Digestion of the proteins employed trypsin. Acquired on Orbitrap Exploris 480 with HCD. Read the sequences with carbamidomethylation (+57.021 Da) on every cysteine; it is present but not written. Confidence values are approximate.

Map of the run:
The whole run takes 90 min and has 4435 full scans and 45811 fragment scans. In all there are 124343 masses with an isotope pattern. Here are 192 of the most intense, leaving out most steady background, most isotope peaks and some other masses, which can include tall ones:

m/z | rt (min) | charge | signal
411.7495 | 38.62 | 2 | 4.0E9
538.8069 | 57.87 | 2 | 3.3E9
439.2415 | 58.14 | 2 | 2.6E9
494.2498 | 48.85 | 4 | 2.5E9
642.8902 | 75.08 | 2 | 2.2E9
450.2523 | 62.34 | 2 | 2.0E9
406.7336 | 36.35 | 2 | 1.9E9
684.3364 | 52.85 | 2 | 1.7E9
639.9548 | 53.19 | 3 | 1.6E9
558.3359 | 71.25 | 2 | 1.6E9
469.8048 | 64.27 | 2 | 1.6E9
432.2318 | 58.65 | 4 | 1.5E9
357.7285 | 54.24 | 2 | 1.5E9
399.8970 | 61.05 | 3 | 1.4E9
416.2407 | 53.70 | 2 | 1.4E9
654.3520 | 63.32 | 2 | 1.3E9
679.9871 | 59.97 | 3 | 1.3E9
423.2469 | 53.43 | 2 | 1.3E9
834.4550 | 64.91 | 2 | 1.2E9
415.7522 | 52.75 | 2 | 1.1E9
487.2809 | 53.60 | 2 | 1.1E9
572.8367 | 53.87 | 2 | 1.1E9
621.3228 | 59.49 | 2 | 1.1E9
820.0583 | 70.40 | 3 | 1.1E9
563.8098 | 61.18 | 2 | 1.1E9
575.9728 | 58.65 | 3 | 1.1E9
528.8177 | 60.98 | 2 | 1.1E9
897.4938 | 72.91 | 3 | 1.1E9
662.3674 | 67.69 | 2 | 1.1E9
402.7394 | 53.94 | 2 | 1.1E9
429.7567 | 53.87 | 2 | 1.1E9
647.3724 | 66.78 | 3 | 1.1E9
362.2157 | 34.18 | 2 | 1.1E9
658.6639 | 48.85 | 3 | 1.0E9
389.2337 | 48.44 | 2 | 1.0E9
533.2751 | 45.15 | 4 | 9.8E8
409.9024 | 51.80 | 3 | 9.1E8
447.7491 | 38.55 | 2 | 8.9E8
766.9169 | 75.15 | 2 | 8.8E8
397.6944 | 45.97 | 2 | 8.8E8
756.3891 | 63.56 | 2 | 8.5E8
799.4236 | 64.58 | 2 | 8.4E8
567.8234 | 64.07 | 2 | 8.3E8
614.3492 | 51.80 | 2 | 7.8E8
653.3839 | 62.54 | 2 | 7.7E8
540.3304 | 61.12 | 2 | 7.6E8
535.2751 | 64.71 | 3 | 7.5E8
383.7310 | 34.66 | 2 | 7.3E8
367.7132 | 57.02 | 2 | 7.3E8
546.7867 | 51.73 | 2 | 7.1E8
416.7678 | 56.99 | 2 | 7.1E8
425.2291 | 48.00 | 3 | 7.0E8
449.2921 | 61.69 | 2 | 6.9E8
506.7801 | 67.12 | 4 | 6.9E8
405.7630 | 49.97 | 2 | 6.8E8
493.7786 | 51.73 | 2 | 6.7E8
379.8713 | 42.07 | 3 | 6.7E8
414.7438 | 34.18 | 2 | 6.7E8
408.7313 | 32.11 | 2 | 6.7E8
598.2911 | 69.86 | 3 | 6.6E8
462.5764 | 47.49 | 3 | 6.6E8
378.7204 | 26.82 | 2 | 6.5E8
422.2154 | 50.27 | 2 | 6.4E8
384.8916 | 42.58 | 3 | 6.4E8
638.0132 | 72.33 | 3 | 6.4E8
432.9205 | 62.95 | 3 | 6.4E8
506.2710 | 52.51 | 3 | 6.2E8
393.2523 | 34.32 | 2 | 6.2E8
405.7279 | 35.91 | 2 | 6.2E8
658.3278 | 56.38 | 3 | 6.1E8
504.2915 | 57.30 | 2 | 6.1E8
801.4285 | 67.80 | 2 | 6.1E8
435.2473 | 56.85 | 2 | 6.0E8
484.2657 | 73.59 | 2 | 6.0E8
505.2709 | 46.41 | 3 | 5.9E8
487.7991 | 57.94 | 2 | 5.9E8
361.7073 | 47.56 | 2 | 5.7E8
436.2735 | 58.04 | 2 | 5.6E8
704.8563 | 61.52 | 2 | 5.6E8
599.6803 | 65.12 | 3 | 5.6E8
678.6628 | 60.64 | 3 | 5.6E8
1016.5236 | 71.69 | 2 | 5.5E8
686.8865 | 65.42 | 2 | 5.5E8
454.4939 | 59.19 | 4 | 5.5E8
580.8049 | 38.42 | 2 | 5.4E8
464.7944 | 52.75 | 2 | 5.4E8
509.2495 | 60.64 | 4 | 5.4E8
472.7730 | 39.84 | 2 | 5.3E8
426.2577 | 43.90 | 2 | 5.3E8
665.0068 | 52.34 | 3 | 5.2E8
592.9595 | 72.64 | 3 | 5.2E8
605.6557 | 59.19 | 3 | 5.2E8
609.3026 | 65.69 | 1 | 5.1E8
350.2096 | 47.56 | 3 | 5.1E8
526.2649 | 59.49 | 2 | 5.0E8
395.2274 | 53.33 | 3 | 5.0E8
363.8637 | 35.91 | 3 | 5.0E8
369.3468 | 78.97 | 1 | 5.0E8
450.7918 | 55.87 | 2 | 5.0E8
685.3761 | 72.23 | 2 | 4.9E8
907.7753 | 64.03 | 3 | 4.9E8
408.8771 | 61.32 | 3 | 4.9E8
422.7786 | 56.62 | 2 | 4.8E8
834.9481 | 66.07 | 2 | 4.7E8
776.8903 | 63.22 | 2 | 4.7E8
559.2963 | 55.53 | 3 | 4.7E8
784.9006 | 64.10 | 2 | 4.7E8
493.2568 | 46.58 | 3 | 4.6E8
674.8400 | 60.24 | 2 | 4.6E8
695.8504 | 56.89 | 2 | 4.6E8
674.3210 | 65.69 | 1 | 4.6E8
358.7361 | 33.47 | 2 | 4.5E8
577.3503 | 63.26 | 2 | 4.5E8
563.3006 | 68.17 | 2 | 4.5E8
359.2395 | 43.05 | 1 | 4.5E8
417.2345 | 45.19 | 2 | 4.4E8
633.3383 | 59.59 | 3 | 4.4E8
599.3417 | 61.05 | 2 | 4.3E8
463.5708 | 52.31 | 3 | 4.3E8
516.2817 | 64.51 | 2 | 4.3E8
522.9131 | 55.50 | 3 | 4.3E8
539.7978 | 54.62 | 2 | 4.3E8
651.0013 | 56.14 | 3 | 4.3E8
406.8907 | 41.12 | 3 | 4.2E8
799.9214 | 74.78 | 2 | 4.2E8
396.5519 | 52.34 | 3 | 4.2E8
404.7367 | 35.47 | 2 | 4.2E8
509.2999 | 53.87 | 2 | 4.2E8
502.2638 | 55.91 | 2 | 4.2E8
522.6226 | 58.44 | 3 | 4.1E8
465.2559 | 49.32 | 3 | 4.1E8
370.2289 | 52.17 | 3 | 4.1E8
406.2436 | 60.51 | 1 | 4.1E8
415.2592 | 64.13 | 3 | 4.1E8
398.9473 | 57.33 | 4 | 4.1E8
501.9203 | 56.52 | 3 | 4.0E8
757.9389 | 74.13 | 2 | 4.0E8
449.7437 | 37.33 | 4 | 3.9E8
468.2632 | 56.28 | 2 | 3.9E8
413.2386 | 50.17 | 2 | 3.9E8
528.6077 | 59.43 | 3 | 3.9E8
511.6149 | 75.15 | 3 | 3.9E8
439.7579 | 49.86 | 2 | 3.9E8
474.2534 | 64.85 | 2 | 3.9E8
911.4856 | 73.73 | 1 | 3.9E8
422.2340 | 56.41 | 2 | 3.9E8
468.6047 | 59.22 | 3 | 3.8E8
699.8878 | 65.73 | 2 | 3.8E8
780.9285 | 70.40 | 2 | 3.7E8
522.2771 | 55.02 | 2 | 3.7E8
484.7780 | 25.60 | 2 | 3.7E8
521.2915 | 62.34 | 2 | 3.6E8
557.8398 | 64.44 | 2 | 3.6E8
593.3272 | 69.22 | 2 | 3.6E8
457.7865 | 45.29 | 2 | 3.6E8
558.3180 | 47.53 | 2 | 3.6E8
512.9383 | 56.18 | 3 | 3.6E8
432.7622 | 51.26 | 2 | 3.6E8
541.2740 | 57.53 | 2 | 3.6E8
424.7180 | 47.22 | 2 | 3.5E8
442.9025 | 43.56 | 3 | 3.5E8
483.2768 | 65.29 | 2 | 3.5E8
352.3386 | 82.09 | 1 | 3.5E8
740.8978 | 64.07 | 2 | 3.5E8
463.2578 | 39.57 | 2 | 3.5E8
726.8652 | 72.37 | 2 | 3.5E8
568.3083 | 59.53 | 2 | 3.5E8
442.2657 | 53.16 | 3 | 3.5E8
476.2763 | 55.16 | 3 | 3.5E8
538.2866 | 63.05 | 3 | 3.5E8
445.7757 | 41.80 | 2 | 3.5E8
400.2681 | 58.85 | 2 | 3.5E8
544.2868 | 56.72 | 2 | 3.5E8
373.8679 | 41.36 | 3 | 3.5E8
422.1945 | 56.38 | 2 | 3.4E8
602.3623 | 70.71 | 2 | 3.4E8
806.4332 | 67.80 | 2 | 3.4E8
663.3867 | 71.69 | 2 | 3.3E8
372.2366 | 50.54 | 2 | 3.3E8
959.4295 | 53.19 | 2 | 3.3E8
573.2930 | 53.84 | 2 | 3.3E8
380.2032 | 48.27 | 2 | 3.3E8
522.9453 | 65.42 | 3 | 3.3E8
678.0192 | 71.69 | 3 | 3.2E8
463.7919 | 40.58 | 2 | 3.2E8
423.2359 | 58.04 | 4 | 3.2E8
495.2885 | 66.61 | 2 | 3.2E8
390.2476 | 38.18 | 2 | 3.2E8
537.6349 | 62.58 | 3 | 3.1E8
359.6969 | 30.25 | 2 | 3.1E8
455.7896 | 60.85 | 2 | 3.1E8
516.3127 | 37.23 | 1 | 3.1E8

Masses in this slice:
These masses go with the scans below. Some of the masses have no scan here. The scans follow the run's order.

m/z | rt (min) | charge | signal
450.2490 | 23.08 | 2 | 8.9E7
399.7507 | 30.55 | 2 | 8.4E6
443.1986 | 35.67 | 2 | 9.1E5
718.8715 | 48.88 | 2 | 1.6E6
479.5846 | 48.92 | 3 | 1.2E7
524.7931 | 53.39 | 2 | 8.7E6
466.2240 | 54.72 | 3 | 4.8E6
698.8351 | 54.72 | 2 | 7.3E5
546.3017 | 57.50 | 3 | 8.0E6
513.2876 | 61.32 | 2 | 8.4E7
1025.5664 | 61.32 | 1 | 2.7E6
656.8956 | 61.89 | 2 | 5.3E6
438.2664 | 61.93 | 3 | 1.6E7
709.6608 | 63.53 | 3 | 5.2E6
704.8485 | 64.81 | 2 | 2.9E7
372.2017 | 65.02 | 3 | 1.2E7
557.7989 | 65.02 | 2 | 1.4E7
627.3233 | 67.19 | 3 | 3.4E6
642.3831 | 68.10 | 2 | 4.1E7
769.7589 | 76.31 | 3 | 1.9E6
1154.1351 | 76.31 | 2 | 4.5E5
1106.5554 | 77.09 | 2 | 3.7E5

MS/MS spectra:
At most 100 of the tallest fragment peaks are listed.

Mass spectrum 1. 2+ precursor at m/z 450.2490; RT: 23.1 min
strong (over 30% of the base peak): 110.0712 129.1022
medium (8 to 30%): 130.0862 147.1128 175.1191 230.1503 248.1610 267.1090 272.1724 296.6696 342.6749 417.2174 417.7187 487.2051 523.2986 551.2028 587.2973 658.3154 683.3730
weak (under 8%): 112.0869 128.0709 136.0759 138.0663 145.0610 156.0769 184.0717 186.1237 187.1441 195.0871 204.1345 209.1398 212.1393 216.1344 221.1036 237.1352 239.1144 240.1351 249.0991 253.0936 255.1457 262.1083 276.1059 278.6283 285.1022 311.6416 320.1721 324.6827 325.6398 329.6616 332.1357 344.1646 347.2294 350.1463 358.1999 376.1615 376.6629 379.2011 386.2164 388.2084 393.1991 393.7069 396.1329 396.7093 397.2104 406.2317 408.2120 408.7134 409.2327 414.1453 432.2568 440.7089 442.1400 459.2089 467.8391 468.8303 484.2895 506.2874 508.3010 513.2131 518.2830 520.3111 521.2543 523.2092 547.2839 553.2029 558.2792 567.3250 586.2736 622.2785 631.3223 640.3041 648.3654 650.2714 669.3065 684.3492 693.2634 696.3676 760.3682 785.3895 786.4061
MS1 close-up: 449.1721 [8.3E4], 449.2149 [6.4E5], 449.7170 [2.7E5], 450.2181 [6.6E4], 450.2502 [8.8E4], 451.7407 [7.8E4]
Putative IDs:
* IKHDTTGK | 0.80
Marked peaks:
ion	m/z
y1 +K	147.11
y2 +G	204.13
y4 +TT	406.23
y5 +D	521.25
y6 +H	658.32
y6^2+	329.66
y7 +K	786.41
y7^2+	393.71
b6	696.37
y1-18	129.10
y1-17	130.09
y2-18	186.12
y6-18	640.30
imm. H	110.07

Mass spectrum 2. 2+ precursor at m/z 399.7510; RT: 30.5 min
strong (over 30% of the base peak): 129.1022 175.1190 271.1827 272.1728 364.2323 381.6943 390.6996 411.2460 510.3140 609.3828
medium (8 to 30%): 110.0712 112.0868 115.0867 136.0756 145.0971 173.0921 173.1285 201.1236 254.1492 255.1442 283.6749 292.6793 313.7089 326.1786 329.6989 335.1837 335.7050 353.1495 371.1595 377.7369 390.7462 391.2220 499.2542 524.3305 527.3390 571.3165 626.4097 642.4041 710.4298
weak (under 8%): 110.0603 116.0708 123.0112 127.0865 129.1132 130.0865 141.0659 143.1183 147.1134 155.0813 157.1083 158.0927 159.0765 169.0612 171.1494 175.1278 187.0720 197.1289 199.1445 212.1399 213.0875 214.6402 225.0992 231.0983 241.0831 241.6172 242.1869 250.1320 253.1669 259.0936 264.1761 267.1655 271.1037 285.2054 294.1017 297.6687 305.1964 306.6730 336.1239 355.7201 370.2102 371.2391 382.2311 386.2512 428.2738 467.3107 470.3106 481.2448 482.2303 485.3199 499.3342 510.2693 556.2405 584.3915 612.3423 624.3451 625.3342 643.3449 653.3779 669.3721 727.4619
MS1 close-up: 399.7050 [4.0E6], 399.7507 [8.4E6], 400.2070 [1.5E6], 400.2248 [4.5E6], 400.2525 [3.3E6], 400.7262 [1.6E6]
Putative IDs:
* ATVVRPR | 0.99
Marked peaks:
ion	m/z
y1 +R	175.12
y2 +P	272.17
y3 +R	428.27
y4^2+ +V	264.18
y5 +V	626.41
y5^2+	313.71
y6 +T	727.46
y6^2+	364.23
b2 +AT	173.09
y1-18	157.11
y1-17	158.09
y2-17	255.14
y3-17	411.25
y4-17	510.31
y5-17	609.38
y5-17^2+	305.20
y6-17	710.43
y6-17^2+	355.72
b2-18	155.08
b3-18	254.15
a2	145.10
precursor-18^2+	390.75
imm. R-17	112.09
imm. R	129.11

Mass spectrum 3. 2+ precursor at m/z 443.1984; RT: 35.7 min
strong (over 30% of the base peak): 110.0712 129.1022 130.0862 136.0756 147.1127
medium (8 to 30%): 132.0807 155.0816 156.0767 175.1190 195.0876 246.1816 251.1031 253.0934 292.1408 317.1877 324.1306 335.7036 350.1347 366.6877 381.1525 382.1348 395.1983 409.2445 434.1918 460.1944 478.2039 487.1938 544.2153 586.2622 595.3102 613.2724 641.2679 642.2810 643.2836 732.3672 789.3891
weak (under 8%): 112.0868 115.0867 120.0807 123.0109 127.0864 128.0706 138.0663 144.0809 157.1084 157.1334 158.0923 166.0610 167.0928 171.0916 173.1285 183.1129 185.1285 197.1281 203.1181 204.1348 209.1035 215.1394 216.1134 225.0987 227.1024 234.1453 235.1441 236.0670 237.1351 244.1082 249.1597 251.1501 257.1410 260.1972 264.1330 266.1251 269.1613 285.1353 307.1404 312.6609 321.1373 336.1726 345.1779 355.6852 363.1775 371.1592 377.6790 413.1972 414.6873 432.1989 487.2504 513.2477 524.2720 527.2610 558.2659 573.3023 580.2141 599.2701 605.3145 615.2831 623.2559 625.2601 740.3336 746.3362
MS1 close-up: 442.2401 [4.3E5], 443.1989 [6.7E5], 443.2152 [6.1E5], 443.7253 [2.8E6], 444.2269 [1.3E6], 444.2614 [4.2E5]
Putative IDs: unidentified

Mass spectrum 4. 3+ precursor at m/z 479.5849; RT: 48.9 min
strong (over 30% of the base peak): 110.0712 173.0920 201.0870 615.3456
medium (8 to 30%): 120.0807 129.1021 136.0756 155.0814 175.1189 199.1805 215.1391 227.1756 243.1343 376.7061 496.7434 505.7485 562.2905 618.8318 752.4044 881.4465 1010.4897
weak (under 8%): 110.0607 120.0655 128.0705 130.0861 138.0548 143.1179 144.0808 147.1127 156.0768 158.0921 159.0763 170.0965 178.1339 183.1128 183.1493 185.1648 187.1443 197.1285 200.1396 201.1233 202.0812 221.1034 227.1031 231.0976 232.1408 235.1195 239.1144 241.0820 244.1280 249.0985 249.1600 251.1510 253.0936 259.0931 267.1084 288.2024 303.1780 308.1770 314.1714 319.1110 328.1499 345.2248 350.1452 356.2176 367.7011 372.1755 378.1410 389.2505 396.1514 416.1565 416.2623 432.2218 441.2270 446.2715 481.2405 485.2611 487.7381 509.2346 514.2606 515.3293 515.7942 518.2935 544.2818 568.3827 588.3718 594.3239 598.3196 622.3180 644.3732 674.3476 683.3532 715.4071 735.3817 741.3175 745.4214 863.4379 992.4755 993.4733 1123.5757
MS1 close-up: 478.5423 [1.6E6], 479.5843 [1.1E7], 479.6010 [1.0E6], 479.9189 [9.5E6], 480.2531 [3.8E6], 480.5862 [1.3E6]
Putative IDs:
* AELIEEHPETLR | 0.99
Marked peaks:
ion	m/z
y1 +R	175.12
y2 +L	288.20
y3 +T	389.25
y4 +E	518.29
y5 +P	615.35
y5^2+	308.18
y6 +H	752.40
y6^2+	376.71
y7 +E	881.45
y7^2+	441.23
y8 +E	1010.49
y8^2+	505.75
y9 +I	1123.58
y9^2+	562.29
y10^2+ +L	618.83
y11^2+ +E	683.35
b2 +AE	201.09
b3 +L	314.17
y1-17	158.09
y5-17	598.32
y6-17	735.38
y6-18^2+	367.70
y7-18	863.44
y7-18^2+	432.22
y8-18	992.48
y8-18^2+	496.74
y11-18^2+	674.35
a2	173.09
int(TL-28)	187.14
int(TL-18)	197.13
int(LI-28)	199.18
int(TL)	215.14
int(PE)	227.10
int(LI)	227.18
int(ET)	231.10
int(HP)	235.12
int(EH-28)	239.11
int(EE-18)	241.08
int(EL)	243.13
int(EH-18)	249.10
int(EE)	259.09
int(EH)	267.11
int(PET)	328.15
int(ELI)	356.22
int(IEE)	372.18
int(EEH-18)	378.14
int(EEH)	396.15
int(ELIE)	485.26
int(IEEH)	509.23
imm. H	110.07
y8-18 13C	993.47

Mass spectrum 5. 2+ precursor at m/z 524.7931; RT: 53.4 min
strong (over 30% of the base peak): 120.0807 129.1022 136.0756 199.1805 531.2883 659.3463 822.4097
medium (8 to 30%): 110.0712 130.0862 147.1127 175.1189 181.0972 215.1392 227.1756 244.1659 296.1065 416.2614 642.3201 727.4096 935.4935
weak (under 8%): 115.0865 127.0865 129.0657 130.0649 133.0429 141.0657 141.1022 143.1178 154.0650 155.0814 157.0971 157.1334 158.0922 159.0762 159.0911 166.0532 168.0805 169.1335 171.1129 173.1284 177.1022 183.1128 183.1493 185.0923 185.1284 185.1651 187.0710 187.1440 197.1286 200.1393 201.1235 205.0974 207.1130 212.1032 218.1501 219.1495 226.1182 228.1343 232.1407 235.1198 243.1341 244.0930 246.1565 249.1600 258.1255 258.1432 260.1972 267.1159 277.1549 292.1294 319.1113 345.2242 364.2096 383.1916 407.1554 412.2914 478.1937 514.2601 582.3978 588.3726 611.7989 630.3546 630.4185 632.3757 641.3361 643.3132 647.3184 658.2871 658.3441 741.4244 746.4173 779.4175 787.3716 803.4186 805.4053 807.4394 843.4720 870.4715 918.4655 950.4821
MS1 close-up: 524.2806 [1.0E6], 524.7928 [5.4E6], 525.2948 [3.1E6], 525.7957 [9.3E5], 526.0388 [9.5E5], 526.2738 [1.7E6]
Putative IDs:
* ILYQDALGR | 0.99
Marked peaks:
ion	m/z
y1 +R	175.12
y2 +G	232.14
y3 +L	345.22
y4 +A	416.26
y5 +D	531.29
y6 +Q	659.35
y7 +Y	822.41
y8 +L	935.49
b2 +IL	227.18
y1-17	158.09
y5-17	514.26
y6-18	641.34
y6-17	642.32
y8-17	918.47
a2	199.18
int(LG-28)	143.12
int(AL-28)	157.13
int(DA-28)	159.08
int(LG)	171.11
int(AL)	185.13
int(DA)	187.07
int(QD)	244.09
int(LY-28)	249.16
int(LY)	277.15
int(YQ)	292.13
int(YQD)	407.16
int(YQDA)	478.19
imm. Y	136.08

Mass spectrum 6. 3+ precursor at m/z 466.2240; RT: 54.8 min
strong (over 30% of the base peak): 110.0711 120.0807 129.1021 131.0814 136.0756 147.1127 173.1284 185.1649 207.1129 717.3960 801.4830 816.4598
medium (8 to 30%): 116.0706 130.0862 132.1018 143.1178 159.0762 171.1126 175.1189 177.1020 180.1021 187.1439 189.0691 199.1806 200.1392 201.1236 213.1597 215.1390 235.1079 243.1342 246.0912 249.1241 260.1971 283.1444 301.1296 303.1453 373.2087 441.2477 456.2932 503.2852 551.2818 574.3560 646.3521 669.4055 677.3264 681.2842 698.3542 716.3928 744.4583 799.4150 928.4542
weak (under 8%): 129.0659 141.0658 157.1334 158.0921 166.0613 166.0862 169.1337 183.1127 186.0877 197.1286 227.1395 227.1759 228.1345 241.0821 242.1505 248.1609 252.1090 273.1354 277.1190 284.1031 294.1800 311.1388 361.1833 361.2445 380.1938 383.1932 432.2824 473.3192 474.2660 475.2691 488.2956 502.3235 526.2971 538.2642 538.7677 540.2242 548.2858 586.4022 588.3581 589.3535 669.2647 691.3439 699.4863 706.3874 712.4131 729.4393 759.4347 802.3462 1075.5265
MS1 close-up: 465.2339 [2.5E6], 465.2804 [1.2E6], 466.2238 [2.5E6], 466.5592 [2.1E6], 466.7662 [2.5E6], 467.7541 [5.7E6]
Putative IDs:
* SAYFECLHELK | 0.95
Marked peaks:
ion	m/z
y1 +K	147.11
y2 +L	260.20
y4 +HE	526.30
y6 +CL	799.42
y7 +E	928.45
y8 +F	1075.53
y8^2+	538.26
b2 +SA	159.08
y1-18	129.10
y1-17	130.09
b2-18	141.07
a2	131.08
int(LHE)	380.19
int(ECLH)	540.22
imm. H	110.07
imm. F	120.08
imm. Y	136.08
y8^2+ 13C	538.77

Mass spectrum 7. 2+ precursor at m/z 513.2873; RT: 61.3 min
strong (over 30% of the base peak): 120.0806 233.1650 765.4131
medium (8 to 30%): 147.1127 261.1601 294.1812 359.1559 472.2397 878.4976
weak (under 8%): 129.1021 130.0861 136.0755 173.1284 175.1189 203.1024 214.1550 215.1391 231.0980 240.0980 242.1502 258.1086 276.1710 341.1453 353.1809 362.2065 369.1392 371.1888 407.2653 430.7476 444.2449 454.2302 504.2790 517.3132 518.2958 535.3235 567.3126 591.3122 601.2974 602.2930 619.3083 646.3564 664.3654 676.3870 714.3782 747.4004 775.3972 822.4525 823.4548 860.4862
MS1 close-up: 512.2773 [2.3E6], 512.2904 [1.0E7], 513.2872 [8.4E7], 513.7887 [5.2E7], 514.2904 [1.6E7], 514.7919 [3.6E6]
Putative IDs:
* FLTEQIFK | 0.99
Marked peaks:
ion	m/z
y1 +K	147.11
y2 +F	294.18
y3 +I	407.27
y4 +Q	535.32
y5 +E	664.37
y6 +T	765.41
y7 +L	878.50
b2 +FL	261.16
b3 +T	362.21
b5 +EQ	619.31
y1-18	129.10
y1-17	130.09
y2-18	276.17
y4-18	517.31
y4-17	518.30
y5-18	646.36
y6-18	747.40
y7-18	860.49
y7-18^2+	430.75
b5-18	601.30
b6-18	714.38
a2	233.17
a5	591.31
precursor-18^2+	504.28
int(TE-28)	203.10
int(QI-28)	214.16
int(LT)	215.14
int(TE)	231.10
int(EQ-18)	240.10
int(QI)	242.15
int(EQ)	258.11
int(TEQ-18)	341.15
int(TEQ)	359.16
int(LTEQ)	472.24
imm. F	120.08

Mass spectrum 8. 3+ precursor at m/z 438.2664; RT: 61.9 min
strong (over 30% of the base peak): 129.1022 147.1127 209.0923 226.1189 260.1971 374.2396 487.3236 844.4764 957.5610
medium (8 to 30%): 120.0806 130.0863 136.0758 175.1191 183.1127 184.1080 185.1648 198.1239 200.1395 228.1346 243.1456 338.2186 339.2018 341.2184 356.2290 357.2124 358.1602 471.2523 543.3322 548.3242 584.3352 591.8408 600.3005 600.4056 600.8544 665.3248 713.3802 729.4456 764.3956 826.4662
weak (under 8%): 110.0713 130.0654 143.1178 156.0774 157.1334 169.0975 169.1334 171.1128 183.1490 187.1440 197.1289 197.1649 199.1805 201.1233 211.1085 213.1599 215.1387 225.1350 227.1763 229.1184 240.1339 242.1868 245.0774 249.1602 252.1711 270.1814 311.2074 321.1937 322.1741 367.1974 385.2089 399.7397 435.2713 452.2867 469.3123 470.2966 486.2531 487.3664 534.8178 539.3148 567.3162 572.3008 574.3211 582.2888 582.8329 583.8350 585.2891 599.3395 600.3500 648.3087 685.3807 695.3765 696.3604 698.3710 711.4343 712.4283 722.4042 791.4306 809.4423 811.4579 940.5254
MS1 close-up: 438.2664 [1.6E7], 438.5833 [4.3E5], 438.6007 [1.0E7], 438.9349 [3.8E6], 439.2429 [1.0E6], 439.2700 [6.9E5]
Putative IDs:
* INKLDELLNLK | 0.99
Marked peaks:
ion	m/z
y1 +K	147.11
y2 +L	260.20
y3 +N	374.24
y4 +L	487.32
y5 +L	600.41
y6 +E	729.45
y7 +D	844.48
y8 +L	957.56
y9^2+ +K	543.33
y10^2+ +N	600.35
b2 +IN	228.13
b3 +K	356.23
b4 +L	469.31
b5 +D	584.34
b6 +E	713.38
b7 +L	826.47
y1-18	129.10
y1-17	130.09
y2-18	242.19
y3-17	357.21
y4-17	470.30
y6-18	711.43
y6-17	712.43
y8-17	940.53
y9-17^2+	534.82
y10-17^2+	591.84
b2-17	211.11
b3-18	338.22
b3-17	339.20
b4-17	452.29
b5-17	567.32
b6-18	695.38
b6-17	696.36
b7-17	809.44
a2	200.14
int(LL-28)	199.18
int(LD-28)	201.12
int(LL)	227.18
int(LD)	229.12
int(NK)	243.15
int(DE)	245.08
int(LLN)	341.22
int(LDE)	358.16
int(NKLD)	471.25
int(KLDE)	486.25
y10^2+ 13C	600.85

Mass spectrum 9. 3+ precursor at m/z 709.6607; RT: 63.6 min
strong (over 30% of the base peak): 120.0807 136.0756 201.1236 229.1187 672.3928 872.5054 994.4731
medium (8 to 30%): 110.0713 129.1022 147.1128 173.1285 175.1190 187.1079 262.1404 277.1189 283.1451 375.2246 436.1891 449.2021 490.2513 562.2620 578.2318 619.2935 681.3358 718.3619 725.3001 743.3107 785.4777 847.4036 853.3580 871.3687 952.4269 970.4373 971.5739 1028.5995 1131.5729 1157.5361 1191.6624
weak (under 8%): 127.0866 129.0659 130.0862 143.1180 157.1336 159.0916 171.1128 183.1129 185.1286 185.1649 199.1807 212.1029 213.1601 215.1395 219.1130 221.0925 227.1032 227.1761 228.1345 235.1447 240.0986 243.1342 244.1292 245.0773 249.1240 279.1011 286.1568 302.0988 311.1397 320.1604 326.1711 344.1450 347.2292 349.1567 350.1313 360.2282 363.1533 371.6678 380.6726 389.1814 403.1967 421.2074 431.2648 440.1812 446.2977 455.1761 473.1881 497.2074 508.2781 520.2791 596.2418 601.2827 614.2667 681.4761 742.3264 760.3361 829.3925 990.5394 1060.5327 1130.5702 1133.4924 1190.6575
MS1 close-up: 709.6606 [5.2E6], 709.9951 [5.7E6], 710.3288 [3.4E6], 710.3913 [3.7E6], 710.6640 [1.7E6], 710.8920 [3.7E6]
Putative IDs:
* EQSHNFQVYFEVEDLDK | 0.99
Marked peaks:
ion	m/z
y1 +K	147.11
y2 +D	262.14
y3 +L	375.22
y4 +D	490.25
y5 +E	619.29
y6 +V	718.36
y7 +E	847.40
y8 +F	994.47
y9 +Y	1157.54
b5	596.24
b6 +F	743.31
b7 +Q	871.37
b7^2+	436.19
b8 +V	970.44
b9 +Y	1133.49
y1-18	129.10
y1-17	130.09
y2-18	244.13
y5-18	601.28
y7-18	829.39
b2-18	240.10
b5-18	578.23
b6-18	725.30
b6-18^2+	363.15
b7-18	853.36
b8-18	952.43
int(EV-28)	201.12
int(QV)	228.13
int(EV)	229.12
int(ED)	245.08
int(FE-28)	249.12
int(FE)	277.12
int(YF-28)	283.15
int(YF)	311.14
int(VED)	344.15
int(YFE)	440.18
int(EVED)	473.19
imm. H	110.07
imm. F	120.08
imm. Y	136.08

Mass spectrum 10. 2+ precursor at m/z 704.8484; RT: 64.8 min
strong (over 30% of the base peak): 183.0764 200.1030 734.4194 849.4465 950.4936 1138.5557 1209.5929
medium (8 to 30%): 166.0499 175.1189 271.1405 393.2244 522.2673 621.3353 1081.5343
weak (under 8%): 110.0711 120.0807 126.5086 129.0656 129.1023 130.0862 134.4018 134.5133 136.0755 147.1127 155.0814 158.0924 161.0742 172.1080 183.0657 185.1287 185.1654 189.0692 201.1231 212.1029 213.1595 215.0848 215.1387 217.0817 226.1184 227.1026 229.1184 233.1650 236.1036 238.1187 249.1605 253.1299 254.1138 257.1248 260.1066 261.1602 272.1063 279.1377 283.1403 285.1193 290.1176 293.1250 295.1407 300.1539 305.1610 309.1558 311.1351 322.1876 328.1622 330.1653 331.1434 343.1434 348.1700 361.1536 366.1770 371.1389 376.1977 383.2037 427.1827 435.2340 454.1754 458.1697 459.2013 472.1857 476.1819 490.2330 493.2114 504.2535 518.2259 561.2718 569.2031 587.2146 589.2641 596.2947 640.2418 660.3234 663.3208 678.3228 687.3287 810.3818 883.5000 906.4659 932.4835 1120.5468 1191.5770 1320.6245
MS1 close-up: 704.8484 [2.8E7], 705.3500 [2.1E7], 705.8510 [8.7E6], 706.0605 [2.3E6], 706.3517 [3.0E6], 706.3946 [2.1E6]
Putative IDs:
* AQAGMTDIVEAFR | 0.99
Marked peaks:
ion	m/z
y1 +R	175.12
y2 +F	322.19
y3 +A	393.22
y4 +E	522.27
y5 +V	621.34
y6 +I	734.42
y7 +D	849.45
y8 +T	950.49
y9 +M	1081.53
y10 +G	1138.56
y11 +A	1209.59
b2 +AQ	200.10
b3 +A	271.14
b4 +G	328.16
b5 +M	459.20
y1-17	158.09
y2-17	305.16
y3-17	376.20
y4-18	504.25
y8-18	932.48
y10-18	1120.55
y10-17^2+	561.27
y11-18	1191.58
y11-18^2+	596.29
y12-17	1320.62
y12-18^2+	660.32
b2-17	183.08
b3-18	253.13
b3-17	254.11
b4-17	311.14
a2	172.11
int(AG)	129.07
int(GM-28)	161.07
int(IV-28)	185.17
int(GM)	189.07
int(DI-28)	201.12
int(IV)	213.16
int(TD)	217.08
int(DI)	229.12
int(QAG)	257.12
int(AGM)	260.11
int(GMT-18)	272.11
int(GMT)	290.12
int(VEA)	300.15
int(TDI)	330.17
int(AGMT)	361.15
imm. F	120.08

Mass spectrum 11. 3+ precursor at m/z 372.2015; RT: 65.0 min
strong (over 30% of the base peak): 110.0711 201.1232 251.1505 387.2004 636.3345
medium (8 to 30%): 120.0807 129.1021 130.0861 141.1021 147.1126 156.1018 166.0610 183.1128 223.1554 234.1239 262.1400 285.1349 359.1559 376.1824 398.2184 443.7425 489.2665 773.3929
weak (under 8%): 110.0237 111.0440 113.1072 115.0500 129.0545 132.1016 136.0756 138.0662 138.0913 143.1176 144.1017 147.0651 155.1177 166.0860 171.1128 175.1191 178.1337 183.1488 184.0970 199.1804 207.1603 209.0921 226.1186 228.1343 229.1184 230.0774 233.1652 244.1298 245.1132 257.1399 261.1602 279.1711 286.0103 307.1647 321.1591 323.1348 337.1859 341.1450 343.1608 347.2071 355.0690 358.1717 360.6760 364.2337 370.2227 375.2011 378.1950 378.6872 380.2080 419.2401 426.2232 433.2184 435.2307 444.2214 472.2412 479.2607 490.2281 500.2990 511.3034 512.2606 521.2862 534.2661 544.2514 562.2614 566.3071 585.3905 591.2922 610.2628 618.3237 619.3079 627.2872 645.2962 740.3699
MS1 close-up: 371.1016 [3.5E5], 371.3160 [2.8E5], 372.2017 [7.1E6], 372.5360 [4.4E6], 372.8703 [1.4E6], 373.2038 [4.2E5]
Putative IDs:
* DLLHFLNDK | 0.99
Marked peaks:
ion	m/z
y1 +K	147.11
y2 +D	262.14
y3 +N	376.18
y4 +L	489.27
y5 +F	636.33
y6 +H	773.39
y6^2+	387.20
y7^2+ +L	443.74
b2 +DL	229.12
b4 +LH	479.26
y1-18	129.10
y1-17	130.09
y2-18	244.13
y2-17	245.11
y3-18	358.17
y3-17	359.16
y4-17	472.24
y5-18	618.32
y5-17	619.31
y6-18^2+	378.20
y6-17^2+	378.69
y7-17^2+	435.23
a2	201.12
int(LH-28)	223.16
int(LN)	228.13
int(ND)	230.08
int(FL-28)	233.17
int(LH)	251.15
int(HF-28)	257.14
int(FL)	261.16
int(HF)	285.13
int(LND)	343.16
int(LLH)	364.23
int(FLN)	375.20
int(LHF)	398.22
int(FLND)	490.23
int(LLHF)	511.30
int(HFLN)	512.26
imm. H	110.07
imm. F	120.08

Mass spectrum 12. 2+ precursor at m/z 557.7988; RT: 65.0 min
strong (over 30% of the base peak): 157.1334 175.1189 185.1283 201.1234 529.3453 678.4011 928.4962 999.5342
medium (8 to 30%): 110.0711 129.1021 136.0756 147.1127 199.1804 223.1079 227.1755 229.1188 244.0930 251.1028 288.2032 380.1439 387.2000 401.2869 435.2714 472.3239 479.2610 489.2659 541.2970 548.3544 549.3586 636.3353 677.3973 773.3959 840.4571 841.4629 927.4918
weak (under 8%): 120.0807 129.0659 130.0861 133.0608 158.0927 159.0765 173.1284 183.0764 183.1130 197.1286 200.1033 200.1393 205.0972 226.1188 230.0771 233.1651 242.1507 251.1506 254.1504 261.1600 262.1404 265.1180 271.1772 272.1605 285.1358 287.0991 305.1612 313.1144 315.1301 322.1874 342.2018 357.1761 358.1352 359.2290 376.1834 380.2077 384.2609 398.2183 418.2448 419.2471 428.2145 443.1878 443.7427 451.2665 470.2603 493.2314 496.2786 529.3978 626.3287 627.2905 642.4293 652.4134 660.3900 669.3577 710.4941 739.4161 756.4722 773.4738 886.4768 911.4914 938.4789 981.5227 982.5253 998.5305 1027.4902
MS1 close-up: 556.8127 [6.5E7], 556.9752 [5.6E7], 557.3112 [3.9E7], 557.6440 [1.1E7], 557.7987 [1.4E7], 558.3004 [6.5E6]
The same neutral mass as scan 11, at another charge and at about the same time. Shared peaks include scan 11's y1, y2, y3, y4, y5, y6, y6^2+ and y7^2+.
Putative IDs:
* DLLHFLNDK | 0.99
Marked peaks:
ion	m/z
y1 +K	147.11
y2 +D	262.14
y3 +N	376.18
y4 +L	489.27
y5 +F	636.34
y6 +H	773.40
y6^2+	387.20
y7 +L	886.48
y7^2+	443.74
b2 +DL	229.12
b3 +L	342.20
b4 +H	479.26
b5 +F	626.33
b6 +L	739.42
y1-18	129.10
y1-17	130.09
a2	201.12
a4	451.27
imm. H	110.07
imm. F	120.08
Probably mixed in: LLDQAQAGDNIGALLR, 3+, precursor 556.64. Ions: y1 175.12, b2 227.18, y2 288.20, y3 401.29, b4 470.26, y4 472.32, y5 529.35, b5 541.30, y6 642.43, b6 669.36, y7 756.47

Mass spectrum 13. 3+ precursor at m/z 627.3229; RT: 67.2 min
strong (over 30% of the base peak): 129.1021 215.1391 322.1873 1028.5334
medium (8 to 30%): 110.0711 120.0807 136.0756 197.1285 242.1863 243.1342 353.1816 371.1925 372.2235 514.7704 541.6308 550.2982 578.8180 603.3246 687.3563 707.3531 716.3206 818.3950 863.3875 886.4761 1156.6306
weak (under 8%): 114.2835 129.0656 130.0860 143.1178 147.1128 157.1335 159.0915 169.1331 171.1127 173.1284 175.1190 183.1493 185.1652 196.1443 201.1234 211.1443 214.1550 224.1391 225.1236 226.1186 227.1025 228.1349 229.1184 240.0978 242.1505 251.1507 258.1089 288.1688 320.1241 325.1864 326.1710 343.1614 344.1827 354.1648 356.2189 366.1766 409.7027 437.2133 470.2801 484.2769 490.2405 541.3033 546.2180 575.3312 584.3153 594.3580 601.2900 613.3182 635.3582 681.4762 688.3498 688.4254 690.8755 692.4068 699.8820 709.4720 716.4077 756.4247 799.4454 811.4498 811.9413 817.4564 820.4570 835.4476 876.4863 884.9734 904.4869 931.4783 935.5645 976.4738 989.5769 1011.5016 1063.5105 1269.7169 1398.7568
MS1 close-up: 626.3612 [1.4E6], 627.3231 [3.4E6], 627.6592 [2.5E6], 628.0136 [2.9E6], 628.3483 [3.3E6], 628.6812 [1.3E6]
Putative IDs:
* ERGFIITSIFDNDPQK | 0.99
Marked peaks:
ion	m/z
y1 +K	147.11
y3 +PQ	372.22
y5 +ND	601.29
y6 +D	716.32
y7 +F	863.39
y8 +I	976.47
y9 +S	1063.51
b4	490.24
b5 +I	603.32
b6 +I	716.41
b7 +T	817.46
b8 +S	904.49
y1-18	129.10
y1-17	130.09
y12-17^2+	687.36
b7-18	799.45
b8-18	886.48
b12-18^2+	688.35
a5	575.33
imm. F	120.08

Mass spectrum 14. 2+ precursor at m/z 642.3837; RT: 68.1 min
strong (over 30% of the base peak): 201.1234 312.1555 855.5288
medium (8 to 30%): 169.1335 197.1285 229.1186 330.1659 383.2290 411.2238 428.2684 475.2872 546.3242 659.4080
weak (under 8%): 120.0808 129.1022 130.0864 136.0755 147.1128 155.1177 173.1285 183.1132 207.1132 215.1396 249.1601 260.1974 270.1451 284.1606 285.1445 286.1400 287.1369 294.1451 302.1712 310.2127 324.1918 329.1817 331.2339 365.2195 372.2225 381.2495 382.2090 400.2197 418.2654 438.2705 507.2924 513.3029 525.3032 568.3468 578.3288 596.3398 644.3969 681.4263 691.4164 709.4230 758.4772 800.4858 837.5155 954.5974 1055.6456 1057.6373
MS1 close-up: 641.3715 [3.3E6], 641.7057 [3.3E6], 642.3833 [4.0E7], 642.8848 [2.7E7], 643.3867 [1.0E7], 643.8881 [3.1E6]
Putative IDs:
* DLTVPVLAGSALK | 0.99
Marked peaks:
ion	m/z
y1 +K	147.11
y2 +L	260.20
y3 +A	331.23
y4 +S	418.27
y5 +G	475.29
y6 +A	546.32
y7 +L	659.41
y8 +V	758.48
y9 +P	855.53
y9^2+	428.27
y10 +V	954.60
y11 +T	1055.65
b2 +DL	229.12
b3 +T	330.17
y1-18	129.10
y1-17	130.09
y9-18	837.52
b3-18	312.16
b4-18	411.22
a2	201.12
a3	302.17
int(VP-28)	169.13
int(VP)	197.13
int(LT)	215.14
int(AGSA)	287.14
int(PVL)	310.21
int(LAGS)	329.18
int(PVLA)	381.25
int(PVLAG)	438.27
int(PVLAGS)	525.30

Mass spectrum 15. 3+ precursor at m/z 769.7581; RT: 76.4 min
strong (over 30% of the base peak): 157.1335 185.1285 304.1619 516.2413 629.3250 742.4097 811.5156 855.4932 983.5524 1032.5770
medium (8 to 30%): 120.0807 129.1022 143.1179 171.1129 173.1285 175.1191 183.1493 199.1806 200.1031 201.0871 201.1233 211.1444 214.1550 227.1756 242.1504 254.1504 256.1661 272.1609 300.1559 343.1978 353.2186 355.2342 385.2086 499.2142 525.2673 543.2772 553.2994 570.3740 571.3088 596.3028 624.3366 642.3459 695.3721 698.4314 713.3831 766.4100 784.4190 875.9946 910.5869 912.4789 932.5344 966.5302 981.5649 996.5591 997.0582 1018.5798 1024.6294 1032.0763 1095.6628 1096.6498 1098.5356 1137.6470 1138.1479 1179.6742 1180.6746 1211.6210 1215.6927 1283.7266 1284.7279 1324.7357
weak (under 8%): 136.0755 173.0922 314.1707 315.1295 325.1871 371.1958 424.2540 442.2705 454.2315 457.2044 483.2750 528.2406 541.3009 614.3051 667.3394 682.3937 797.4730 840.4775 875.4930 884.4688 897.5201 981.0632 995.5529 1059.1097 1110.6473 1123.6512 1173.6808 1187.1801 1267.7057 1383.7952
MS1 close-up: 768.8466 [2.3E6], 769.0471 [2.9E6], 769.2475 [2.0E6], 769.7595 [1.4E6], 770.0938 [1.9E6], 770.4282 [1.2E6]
Putative IDs:
* VATVAEAAAQADLIQILLPDER | 0.99
Marked peaks:
ion	m/z
y1 +R	175.12
y2 +E	304.16
y4 +PD	516.24
y5 +L	629.33
y6 +L	742.41
y7 +I	855.49
y8 +Q	983.55
b2 +VA	171.11
b3 +T	272.16
b5 +VA	442.27
b6 +E	571.31
b7 +A	642.35
b8 +A	713.38
b9 +A	784.42
b10 +Q	912.48
b12 +AD	1098.54
b13 +L	1211.62
y4-17	499.21
y8-17	966.53
y8-18^2+	483.28
b3-18	254.15
b4-18	353.22
b5-18	424.25
b6-18	553.30
b7-18	624.34
b8-18	695.37
b9-18	766.41
a2	143.12
int(AT)	173.09
int(TV-28)	173.13
int(LP-28)	183.15
int(LI-28)	199.18
int(AQ)	200.10
int(AE)	201.09
int(TV)	201.12
int(LP)	211.14
int(IQ-28)	214.16
int(LI)	227.18
int(IQ)	242.15
int(VAE)	300.16
int(QAD)	315.13
int(ATVA)	343.20
int(LIQ)	355.23
int(VAEA)	371.20

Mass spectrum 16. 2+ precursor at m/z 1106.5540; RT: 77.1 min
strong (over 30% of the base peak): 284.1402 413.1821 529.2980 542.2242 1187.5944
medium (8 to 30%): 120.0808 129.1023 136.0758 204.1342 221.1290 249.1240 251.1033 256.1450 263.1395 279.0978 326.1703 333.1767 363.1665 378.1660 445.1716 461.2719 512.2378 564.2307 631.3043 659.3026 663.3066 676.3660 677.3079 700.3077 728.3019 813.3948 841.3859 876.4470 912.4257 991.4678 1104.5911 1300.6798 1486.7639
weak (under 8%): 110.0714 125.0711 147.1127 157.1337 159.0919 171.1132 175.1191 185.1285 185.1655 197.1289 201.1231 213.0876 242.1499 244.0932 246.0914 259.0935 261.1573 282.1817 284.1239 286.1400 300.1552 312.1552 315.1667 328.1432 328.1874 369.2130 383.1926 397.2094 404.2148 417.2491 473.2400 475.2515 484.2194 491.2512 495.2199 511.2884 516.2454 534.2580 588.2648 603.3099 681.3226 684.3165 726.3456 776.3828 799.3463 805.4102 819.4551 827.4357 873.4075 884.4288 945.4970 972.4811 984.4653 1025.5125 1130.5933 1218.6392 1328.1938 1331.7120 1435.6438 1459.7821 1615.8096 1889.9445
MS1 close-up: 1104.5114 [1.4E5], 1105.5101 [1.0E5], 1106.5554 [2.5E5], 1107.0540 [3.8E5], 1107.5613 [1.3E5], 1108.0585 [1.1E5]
Putative IDs:
* ALPWEEWLPVDAEFPVEGK | 0.99
Marked peaks:
ion	m/z
y1 +K	147.11
y2 +G	204.13
y3 +E	333.18
y5 +PV	529.30
y6 +F	676.37
y7 +E	805.41
y8 +A	876.45
y9 +D	991.47
y11 +PV	1187.59
y12 +L	1300.68
y13 +W	1486.76
y14 +E	1615.81
b2 +AL	185.13
b3 +P	282.18
b6 +WEE	726.35
b7 +W	912.43
b8 +L	1025.51
y1-18	129.10
y3-18	315.17
y5-18	511.29
a2	157.13
a7	884.43
int(VDA)	286.14
int(PVD)	312.16
int(PVE)	326.17
int(PVDA)	383.19
int(PWE)	413.18
int(WEE)	445.17
int(EFPV)	473.24
int(PVDAE)	512.24
int(PWEE)	542.22
int(PVDAEF)	659.30
int(PWEEW)	728.30
int(PWEEWL)	841.39
imm. F	120.08
imm. W	159.09

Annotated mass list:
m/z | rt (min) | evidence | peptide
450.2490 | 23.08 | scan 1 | IKHDTTGK (uncertain)
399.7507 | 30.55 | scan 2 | ATVVRPR
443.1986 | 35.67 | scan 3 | unknown
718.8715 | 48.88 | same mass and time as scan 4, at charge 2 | AELIEEHPETLR
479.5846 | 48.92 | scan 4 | AELIEEHPETLR
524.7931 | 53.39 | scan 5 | ILYQDALGR
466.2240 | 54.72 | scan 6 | SAYFECLHELK
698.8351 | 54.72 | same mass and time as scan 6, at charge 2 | SAYFECLHELK
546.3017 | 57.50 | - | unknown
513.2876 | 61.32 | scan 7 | FLTEQIFK
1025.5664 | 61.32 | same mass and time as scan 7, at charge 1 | FLTEQIFK
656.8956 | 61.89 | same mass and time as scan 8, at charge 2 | INKLDELLNLK
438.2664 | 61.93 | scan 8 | INKLDELLNLK
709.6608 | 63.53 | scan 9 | EQSHNFQVYFEVEDLDK
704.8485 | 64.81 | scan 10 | AQAGMTDIVEAFR
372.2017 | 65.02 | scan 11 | DLLHFLNDK
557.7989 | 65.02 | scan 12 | DLLHFLNDK
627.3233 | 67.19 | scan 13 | ERGFIITSIFDNDPQK
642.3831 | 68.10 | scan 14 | DLTVPVLAGSALK
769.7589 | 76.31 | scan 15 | VATVAEAAAQADLIQILLPDER
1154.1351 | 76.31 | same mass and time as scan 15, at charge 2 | VATVAEAAAQADLIQILLPDER
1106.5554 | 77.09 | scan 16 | ALPWEEWLPVDAEFPVEGK